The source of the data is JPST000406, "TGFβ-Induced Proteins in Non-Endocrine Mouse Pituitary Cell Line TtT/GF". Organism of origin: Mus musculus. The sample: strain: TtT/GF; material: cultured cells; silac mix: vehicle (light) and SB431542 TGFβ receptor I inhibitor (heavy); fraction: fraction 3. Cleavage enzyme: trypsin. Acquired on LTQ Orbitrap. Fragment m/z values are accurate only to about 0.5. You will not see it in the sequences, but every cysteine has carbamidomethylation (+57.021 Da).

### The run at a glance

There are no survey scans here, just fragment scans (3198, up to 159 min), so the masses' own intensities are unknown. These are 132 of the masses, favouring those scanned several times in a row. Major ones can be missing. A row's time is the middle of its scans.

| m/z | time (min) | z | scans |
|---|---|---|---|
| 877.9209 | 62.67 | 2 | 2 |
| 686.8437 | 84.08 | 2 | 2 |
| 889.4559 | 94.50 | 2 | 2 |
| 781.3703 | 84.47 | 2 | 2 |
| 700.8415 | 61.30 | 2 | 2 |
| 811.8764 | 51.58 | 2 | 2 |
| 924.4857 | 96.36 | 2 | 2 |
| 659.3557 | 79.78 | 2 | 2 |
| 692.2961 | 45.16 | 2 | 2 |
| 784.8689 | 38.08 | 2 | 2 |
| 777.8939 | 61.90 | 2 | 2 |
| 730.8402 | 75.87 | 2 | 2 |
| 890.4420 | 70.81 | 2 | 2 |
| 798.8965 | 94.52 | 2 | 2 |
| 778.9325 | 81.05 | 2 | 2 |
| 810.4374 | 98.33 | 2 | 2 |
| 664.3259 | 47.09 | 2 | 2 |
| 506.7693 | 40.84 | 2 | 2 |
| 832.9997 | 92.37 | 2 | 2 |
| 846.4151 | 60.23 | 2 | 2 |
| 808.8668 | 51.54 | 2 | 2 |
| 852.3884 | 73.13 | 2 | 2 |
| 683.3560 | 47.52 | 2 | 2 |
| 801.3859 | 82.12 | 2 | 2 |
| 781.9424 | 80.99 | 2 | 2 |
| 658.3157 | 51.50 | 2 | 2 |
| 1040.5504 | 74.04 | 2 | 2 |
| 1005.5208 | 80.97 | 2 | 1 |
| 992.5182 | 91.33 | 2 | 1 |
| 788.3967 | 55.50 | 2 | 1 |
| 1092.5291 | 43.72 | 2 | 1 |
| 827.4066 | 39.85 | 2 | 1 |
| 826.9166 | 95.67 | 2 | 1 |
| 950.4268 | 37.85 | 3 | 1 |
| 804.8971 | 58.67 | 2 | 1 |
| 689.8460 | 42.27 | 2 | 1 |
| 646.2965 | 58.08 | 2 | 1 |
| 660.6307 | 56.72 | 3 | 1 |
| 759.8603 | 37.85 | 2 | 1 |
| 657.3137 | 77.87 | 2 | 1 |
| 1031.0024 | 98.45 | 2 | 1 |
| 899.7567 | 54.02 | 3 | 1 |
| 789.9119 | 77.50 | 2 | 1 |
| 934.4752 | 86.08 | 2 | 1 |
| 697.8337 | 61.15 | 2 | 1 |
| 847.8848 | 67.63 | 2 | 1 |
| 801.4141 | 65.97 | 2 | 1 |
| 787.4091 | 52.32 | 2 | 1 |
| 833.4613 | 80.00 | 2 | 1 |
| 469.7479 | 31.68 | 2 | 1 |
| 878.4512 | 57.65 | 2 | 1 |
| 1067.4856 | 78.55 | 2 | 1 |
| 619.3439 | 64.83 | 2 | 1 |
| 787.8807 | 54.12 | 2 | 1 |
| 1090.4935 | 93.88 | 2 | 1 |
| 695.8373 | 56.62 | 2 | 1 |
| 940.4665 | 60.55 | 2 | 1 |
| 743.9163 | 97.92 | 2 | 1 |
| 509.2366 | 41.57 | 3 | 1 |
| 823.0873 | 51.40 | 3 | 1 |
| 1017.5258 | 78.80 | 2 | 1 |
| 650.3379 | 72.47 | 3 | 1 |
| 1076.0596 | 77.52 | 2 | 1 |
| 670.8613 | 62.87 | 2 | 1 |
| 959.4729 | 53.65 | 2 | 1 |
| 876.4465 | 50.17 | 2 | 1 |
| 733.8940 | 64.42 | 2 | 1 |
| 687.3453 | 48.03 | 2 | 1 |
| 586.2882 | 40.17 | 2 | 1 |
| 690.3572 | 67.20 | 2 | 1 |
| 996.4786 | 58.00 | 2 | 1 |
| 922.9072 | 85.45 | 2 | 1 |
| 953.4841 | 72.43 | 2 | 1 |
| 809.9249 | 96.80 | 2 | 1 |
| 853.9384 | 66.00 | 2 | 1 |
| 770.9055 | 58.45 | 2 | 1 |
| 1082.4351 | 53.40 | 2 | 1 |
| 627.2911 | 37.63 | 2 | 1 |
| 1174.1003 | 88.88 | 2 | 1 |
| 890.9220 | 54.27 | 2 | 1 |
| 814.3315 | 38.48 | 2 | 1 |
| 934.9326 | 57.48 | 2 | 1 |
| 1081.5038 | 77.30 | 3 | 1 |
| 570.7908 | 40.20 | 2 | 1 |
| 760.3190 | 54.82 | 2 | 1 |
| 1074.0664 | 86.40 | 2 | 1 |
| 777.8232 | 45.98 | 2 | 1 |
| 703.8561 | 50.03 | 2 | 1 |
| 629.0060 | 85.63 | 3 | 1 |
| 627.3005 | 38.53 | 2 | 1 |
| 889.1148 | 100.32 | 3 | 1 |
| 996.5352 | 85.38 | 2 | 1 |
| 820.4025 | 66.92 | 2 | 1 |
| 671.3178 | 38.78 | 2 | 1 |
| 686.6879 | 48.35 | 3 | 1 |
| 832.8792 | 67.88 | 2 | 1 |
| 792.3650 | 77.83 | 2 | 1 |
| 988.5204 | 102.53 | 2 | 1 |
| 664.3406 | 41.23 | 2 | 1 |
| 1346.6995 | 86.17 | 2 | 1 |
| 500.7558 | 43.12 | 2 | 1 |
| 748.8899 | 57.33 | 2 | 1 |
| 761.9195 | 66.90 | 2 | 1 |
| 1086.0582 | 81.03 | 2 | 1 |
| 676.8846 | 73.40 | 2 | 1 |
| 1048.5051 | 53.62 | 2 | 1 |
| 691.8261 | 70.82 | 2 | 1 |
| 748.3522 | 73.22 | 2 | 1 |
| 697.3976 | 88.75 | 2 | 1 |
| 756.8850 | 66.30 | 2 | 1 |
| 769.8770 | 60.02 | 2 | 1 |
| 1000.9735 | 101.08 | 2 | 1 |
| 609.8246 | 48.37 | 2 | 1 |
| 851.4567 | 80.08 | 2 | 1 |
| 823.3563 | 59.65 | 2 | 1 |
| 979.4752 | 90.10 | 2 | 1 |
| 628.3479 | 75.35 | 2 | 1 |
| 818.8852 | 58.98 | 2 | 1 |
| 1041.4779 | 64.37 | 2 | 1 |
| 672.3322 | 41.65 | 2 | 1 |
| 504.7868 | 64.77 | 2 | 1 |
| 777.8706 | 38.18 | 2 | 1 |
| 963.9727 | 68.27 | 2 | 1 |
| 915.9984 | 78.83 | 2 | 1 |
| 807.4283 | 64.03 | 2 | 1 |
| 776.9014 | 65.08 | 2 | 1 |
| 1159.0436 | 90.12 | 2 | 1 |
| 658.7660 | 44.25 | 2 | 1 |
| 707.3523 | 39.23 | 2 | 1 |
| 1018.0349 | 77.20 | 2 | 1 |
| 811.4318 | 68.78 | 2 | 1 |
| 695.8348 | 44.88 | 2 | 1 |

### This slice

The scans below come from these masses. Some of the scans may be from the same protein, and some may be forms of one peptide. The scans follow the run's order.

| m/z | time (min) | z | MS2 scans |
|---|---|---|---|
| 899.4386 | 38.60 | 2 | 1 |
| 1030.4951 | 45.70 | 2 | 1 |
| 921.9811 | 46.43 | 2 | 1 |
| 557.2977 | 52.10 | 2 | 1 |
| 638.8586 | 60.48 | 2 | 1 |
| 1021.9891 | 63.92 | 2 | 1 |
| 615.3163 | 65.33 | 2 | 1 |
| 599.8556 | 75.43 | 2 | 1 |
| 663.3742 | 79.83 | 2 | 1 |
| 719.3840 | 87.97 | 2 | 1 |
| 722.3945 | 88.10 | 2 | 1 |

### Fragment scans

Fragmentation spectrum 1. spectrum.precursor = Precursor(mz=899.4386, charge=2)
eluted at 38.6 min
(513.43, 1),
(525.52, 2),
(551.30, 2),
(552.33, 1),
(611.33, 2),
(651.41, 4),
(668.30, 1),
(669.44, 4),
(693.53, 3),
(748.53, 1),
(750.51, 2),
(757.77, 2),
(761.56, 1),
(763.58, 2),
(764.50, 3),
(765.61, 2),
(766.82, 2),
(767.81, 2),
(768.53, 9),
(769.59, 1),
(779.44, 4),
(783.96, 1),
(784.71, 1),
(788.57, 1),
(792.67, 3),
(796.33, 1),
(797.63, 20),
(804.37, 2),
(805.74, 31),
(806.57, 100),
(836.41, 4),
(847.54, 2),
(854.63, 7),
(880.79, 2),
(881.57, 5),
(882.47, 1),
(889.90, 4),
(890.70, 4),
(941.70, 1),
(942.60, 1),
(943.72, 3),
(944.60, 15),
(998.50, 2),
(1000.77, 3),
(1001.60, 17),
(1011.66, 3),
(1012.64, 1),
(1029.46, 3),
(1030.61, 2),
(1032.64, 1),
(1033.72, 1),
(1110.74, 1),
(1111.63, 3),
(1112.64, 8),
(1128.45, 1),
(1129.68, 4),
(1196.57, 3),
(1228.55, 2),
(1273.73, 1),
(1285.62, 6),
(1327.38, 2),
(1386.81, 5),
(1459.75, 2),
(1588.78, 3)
Rank 1: GEPGATGVQGPPGPAGEEGK[+6.0201] [0.99]
Fragment annotation: y18++ 806.57; b9 or y18-H2O++ 797.63; y11 1001.60; y10 944.60; y12-NH3 1112.64; b10 854.63; y14 1285.62; y15 1386.81; b10-H2O 836.41; b8-H2O 651.41; y12 1129.68; b8 669.44; b9-H2O 779.44; y12-H2O 1111.63; y7 693.53; b18 1588.78; y9 847.54; y8 750.51; b17 1459.75; b15 1273.73

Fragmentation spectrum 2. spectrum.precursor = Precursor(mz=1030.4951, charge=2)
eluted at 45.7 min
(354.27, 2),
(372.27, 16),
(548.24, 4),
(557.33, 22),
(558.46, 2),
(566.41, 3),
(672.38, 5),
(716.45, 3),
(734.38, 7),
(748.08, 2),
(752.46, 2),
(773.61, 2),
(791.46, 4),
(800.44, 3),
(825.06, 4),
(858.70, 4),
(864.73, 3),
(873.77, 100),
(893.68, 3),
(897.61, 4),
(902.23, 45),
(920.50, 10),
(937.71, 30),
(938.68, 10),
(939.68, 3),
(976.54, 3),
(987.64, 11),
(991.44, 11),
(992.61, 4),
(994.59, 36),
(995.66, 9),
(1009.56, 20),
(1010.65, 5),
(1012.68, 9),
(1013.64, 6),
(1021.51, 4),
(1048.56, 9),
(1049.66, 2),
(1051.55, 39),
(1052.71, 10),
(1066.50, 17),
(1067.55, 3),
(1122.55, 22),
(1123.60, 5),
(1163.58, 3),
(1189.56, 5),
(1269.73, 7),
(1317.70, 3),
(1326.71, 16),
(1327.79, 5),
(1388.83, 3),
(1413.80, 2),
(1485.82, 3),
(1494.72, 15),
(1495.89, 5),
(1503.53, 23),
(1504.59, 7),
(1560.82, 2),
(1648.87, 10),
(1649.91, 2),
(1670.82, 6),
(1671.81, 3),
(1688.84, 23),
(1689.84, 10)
Rank 1: GEAGPPGPAGFAGPPGADGQPGAK [0.99]
Fragment annotation: y20++ 873.77; y21++ 902.23; y12 1051.55; y11 994.59; y22++ 937.71; b20 1688.84; y6 557.33; y13 1122.55; b12 1009.56; b13 1066.50; y4 372.27; y15 1326.71; y17 1494.72; b12-H2O 991.44; b11-H2O 920.50; y12 13C 1052.71; y19 1648.87; b20 13C 1689.84; b13-H2O 1048.56; y11 13C 995.66; b9 734.38; y14 1269.73; b20-H2O 1670.82; b12 13C 1010.65; y17 13C 1495.89; y15 13C 1327.79; y13 13C 1123.60; y7 672.38; b7-H2O 548.24; precursor-H2O++ 1021.51; y19++ 825.06; b12-H2O 13C 992.61; b10 791.46; y10 897.61; b9-H2O 716.45; b13 13C 1067.55; y9 800.44; y11-H2O 976.54; b14 1163.58; b17 1388.83; b18-H2O 1485.82; b7 566.41; b16 1317.70; y19 13C 1649.91; y6 13C 558.46; b19 1560.82; b13-H2O 13C 1049.66; y4-H2O 354.27; y17++ 748.08

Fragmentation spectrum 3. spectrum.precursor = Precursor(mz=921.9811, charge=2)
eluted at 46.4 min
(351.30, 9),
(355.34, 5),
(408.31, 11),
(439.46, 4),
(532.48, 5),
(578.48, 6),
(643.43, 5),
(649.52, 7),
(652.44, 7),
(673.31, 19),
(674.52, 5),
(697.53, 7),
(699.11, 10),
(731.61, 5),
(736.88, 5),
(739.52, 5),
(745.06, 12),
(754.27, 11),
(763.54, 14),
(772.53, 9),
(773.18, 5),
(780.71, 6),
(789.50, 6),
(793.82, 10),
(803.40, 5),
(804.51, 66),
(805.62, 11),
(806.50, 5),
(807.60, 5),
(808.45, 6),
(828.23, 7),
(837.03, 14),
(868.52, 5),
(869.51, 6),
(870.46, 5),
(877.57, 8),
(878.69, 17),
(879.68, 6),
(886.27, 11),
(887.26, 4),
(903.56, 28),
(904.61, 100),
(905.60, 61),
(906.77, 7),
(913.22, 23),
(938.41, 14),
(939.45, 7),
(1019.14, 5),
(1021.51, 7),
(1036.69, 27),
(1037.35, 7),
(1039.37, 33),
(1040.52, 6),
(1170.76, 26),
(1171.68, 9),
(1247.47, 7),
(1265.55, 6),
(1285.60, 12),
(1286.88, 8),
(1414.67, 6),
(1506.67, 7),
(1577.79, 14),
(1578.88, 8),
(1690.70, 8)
Rank 1: AVEEEDK[+6.0201]MTPEQLAIK[+6.0201] [0.99]
Fragment annotation: y7 804.51; y8 905.60; b9 1039.37; y9 1036.69; y10 1170.76; precursor-H2O++ 913.22; b6 673.31; b14 1577.79; y14++ or b15-H2O++ 837.03; b8 938.41; y13-H2O++ 763.54; b13-H2O++ 745.06; y11 1285.60; y7 13C 805.62; y12-H2O++ 699.11; y10 13C 1171.68; y13++ 772.53; b14 13C 1578.88; y15-H2O++ 877.57; b13 1506.67; b11-H2O 1247.47; b8 13C 939.45; b9-H2O 1021.51; y8 13C 906.77; y12 1414.67; b7-H2O 789.50; b9 13C 1040.52; y5 578.48; b11 1265.55; b7 807.60; y11++ 643.43

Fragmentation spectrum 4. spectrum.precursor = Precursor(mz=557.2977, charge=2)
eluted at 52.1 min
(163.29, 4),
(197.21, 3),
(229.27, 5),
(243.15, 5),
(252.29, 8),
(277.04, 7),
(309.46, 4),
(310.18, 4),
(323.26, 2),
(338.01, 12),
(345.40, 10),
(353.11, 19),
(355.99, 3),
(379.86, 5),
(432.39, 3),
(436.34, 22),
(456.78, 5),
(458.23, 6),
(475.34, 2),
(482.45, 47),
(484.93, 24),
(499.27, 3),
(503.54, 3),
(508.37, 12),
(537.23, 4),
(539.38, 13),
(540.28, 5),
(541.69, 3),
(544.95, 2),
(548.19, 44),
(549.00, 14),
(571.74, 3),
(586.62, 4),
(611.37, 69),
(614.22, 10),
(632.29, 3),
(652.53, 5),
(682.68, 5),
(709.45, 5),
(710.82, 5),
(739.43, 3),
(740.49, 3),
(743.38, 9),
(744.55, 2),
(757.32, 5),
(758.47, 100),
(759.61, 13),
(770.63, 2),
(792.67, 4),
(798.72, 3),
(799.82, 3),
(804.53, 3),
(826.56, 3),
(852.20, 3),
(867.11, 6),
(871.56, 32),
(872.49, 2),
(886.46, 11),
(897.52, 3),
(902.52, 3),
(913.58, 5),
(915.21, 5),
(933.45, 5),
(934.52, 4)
Rank 1: ELIFEETAR[+6.0201] [0.99]
Fragment annotation: y6 758.47; y5 611.37; y4 482.45; precursor-H2O++ 548.19; y7 871.56; y7++ 436.34; y3 353.11; y6 13C 759.61; b6-H2O 743.38; y2 252.29; b2 243.15; b8 933.45; y1-H2O 163.29; y6-H2O 740.49; y7 13C 872.49; b6-H2O 13C 744.55; a4 475.34

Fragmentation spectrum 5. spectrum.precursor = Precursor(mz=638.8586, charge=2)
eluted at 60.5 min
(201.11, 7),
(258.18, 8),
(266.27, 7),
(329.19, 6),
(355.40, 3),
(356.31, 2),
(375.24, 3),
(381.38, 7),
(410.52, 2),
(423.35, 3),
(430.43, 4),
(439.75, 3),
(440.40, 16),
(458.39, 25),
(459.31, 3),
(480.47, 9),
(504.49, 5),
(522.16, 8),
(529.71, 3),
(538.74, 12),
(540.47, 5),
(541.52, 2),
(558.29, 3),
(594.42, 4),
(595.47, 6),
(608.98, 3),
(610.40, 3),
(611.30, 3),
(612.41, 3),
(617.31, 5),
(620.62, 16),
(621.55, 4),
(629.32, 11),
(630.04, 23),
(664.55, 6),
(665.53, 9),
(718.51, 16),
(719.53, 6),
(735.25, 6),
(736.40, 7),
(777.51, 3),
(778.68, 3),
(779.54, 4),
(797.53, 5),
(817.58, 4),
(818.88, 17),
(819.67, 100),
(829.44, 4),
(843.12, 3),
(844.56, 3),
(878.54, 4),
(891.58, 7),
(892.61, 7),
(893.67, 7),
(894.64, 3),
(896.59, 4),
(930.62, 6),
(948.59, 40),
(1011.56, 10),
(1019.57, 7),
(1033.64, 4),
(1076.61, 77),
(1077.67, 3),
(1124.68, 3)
Rank 1: SLGAEPLEVDLK[+6.0201] [0.99]
Fragment annotation: y7 819.67; y10 1076.61; y8 948.59; b5 458.39; precursor-H2O++ 630.04; b5-H2O 440.40; y10++ 538.74; b10 1011.56; y4 480.47; b3 258.18; b2 201.11; y2 266.27; y9 1019.57; y3 381.38; y8-H2O 930.62; b4 329.19; b8 797.53; b9 896.59; b8-H2O 779.54; a5 430.43; b9-H2O 878.54; b11 1124.68; b5 13C 459.31; y10 13C 1077.67

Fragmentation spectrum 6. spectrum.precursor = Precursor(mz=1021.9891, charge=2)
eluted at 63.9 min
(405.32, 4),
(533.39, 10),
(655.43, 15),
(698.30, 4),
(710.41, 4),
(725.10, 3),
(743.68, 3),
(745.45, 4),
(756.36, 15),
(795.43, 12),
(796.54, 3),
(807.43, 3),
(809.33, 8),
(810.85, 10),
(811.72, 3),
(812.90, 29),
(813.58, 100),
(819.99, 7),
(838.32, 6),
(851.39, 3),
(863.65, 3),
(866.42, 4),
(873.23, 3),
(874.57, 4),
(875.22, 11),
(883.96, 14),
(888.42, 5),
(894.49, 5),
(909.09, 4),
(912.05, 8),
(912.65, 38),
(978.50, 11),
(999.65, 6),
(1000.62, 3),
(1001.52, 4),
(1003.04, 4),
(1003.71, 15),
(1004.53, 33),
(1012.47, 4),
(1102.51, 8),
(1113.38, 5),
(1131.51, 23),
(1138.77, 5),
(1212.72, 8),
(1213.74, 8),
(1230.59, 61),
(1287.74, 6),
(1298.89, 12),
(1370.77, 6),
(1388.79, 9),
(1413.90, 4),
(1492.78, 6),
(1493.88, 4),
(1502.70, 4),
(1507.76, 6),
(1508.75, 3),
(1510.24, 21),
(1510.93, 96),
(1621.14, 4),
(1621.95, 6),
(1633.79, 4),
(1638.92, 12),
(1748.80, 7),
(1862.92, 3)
Rank 1: YLQQPDCLLVGTNMDNR[+6.0201] [0.99]
Fragment annotation: y7 813.58; y13 1510.93; b10 1230.59; y8 912.65; b9 1131.51; y5 655.43; y6 756.36; y15++ 883.96; y11 1298.89; y14 1638.92; y7-H2O 795.43; y15-H2O++ 875.22; b4 533.39; b12 1388.79; b10-H2O 1212.72; y14++ 819.99; b12-H2O 1370.77; y14-NH3 1621.95; b11 1287.74; y13-H2O 1492.78; b7-NH3 888.42; y10 1138.77; y8-H2O 894.49; b14 1633.79; b8-NH3 1001.52; b3 405.32; b6 745.45; y12 1413.90; b13 1502.70

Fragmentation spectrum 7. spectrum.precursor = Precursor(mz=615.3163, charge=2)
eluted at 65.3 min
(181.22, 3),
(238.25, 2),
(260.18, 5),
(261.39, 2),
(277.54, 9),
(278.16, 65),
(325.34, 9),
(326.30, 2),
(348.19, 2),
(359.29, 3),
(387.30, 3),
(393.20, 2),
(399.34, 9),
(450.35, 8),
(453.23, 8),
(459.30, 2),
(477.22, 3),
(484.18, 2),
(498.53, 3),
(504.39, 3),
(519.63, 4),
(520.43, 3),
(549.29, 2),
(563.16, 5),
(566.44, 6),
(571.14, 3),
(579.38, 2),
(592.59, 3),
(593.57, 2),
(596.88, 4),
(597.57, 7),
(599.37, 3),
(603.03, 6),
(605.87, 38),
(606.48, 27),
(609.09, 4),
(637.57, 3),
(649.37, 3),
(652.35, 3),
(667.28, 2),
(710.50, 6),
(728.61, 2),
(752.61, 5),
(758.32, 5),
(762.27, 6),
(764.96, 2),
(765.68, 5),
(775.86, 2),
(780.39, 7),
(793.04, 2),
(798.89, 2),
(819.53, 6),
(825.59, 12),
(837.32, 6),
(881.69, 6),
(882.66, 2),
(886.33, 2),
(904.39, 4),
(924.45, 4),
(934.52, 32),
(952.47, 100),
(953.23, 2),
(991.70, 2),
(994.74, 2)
Rank 1: FGTVDFLGDPR[+6.0201] [0.99]
Fragment annotation: b9 952.47; y2 or a3 278.16; precursor-H2O++ 605.87; b9-H2O 934.52; y7 825.59; y4 450.35; b7 780.39; b8-H2O 819.53; b8 837.32; y6 710.50; y2-H2O 260.18; b6-H2O 649.37; b4-H2O 387.30; y1 181.22; y3 393.20; b6 667.28

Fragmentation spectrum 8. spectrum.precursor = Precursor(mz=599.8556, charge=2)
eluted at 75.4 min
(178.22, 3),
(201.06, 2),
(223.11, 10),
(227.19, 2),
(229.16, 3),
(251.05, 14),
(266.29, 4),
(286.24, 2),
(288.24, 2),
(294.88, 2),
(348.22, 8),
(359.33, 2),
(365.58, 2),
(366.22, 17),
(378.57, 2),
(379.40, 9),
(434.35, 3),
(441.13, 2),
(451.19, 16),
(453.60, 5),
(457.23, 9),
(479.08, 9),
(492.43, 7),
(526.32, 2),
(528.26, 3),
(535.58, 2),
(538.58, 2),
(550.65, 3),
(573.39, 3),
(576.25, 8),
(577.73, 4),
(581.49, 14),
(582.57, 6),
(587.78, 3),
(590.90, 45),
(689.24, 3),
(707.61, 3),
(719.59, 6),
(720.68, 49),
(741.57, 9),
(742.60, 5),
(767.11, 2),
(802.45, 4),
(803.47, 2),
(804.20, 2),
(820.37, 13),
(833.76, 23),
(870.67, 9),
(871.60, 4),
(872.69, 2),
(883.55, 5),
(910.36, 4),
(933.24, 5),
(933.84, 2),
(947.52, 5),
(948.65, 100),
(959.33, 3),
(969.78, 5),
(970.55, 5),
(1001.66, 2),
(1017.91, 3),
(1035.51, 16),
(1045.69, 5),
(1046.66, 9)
Rank 1: YSDIDIILLK[+6.0201] [0.99]
Fragment annotation: y8 948.65; y6 720.68; precursor-H2O++ 590.90; y7 833.76; b3 366.22; y9 1035.51; a4 451.19; b2 251.05; b7 820.37; a2 223.11; y3 379.40; b4 479.08; b9 1046.66; b5-H2O 576.25; b3-H2O 348.22; y4 492.43; y2 266.29; b7-H2O 802.45; b6-H2O 689.24; b7-H2O 13C 803.47

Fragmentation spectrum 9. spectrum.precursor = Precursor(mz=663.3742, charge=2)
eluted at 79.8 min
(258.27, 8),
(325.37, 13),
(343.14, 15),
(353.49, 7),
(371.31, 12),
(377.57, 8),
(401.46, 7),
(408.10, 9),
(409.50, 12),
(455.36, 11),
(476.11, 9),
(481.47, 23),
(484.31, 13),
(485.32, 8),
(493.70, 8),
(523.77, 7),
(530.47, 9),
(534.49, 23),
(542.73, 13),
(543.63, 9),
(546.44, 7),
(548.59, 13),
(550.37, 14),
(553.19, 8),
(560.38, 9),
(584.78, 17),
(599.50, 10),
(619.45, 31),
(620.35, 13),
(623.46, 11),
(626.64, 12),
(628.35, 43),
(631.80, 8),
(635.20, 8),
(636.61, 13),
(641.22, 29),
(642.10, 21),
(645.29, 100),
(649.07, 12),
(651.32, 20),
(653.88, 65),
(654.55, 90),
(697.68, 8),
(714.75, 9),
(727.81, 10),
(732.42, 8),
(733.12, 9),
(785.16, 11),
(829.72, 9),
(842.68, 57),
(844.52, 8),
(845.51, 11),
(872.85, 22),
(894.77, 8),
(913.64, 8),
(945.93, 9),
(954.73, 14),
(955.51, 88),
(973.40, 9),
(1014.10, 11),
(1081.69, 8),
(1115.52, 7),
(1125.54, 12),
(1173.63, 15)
Rank 1: AEGILDVFQTVK[+6.0201] [0.99]
Fragment annotation: precursor-H2O++ 654.55; y8 955.51; y7 842.68; y5 628.35; y4 481.47; a4 343.14; b11 1173.63; b5 484.31; y10 1125.54; b4 371.31; b8 845.51; b6 599.50; b9 973.40; b3 258.27; y3 353.49

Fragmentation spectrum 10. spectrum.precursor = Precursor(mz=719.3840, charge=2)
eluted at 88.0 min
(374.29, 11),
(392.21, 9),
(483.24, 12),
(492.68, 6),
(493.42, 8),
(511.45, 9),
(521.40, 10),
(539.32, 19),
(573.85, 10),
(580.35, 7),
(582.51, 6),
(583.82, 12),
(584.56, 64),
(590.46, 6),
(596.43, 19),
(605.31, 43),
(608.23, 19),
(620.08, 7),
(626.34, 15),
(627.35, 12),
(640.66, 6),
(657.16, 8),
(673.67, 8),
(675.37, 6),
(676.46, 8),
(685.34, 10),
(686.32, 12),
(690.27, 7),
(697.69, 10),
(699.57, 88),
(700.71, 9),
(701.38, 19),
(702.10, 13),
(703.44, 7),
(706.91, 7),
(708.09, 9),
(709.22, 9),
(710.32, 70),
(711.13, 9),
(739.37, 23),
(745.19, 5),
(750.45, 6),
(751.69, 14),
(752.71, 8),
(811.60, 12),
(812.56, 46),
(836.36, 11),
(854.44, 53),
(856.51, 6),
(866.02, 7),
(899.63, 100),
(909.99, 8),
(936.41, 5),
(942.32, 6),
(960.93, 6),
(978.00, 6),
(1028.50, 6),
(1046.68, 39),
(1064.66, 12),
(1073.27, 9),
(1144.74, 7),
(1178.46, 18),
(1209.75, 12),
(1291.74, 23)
Rank 1: IDYFSLDPLNIK [0.99]
Fragment annotation: y8 899.63; y6 699.57; precursor-H2O++ 710.32; y5 584.56; b7 854.44; y7 812.56; y10++ 605.31; y9 1046.68; b11 1291.74; b6 739.37; y10-H2O++ 596.43; b4 539.32; b5 626.34; y10 1209.75; b9 1064.66; y3 or b3-H2O 374.29; b7-H2O 836.36; b4-H2O 521.40; y6 13C 700.71; b3 392.21

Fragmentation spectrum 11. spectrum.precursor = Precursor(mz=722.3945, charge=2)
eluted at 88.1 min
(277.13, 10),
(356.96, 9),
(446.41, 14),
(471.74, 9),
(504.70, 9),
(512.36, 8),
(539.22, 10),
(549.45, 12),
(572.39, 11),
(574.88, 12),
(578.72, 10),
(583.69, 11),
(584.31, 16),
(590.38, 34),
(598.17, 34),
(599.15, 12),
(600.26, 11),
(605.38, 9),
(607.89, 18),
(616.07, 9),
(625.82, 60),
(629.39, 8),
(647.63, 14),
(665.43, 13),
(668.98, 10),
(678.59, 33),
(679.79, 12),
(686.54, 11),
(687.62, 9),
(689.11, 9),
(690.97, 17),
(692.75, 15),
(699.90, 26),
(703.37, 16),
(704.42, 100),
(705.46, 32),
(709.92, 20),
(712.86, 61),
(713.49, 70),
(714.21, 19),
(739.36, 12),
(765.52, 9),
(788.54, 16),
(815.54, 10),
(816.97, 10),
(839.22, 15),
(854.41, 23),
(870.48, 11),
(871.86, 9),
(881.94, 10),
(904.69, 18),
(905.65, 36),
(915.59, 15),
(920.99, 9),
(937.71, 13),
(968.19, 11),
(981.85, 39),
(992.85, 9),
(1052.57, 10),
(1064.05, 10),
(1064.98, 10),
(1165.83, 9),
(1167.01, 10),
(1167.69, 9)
Against scan 10, this peptide measures about 6.02 Da heavier. The peaks in common include that scan's b4, b6 and b7. Shifted by that mass: that scan's y5 to 590.38, y6 to 705.46, y8 to 905.65, y9 to 1052.57.
Rank 1: IDYFSLDPLNIK[+6.0201] [0.99]
Fragment annotation: precursor-H2O++ 713.49; y8 905.65; y5 590.38; y6 705.46; b7 854.41; b6 739.36; y5-H2O 572.39; b4 539.22; y9 1052.57

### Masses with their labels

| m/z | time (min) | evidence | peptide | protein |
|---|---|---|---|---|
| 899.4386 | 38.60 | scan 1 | GEPGATGVQGPPGPAGEEGK[+6.0201] | Col1a1 |
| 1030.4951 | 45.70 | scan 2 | GEAGPPGPAGFAGPPGADGQPGAK | Col1a1 |
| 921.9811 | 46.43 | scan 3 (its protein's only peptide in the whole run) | AVEEEDK[+6.0201]MTPEQLAIK[+6.0201] | Psmd14 (rests on one peptide) |
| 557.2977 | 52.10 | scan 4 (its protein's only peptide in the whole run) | ELIFEETAR[+6.0201] | Mapk1 (rests on one peptide) |
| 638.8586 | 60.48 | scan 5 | SLGAEPLEVDLK[+6.0201] | Nnt |
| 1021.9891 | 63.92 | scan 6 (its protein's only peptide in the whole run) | YLQQPDCLLVGTNMDNR[+6.0201] | Pgp (rests on one peptide) |
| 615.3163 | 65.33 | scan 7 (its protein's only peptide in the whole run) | FGTVDFLGDPR[+6.0201] | Ces1 (rests on one peptide) |
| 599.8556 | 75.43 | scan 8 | YSDIDIILLK[+6.0201] | Tnpo1 |
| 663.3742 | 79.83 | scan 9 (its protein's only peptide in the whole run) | AEGILDVFQTVK[+6.0201] | Ptpra (rests on one peptide) |
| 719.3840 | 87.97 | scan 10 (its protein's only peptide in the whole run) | IDYFSLDPLNIK | Ehbp1l1 (rests on one peptide) |
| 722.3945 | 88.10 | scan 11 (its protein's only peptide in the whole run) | IDYFSLDPLNIK[+6.0201] | Ehbp1l1 (rests on one peptide) |

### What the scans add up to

- Scans 1 and 2: 2 peptides of Collagen alpha-1(I) chain (Col1a1, P11087). These scans cover residues 438-457 and 792-815 of its 1453 residues.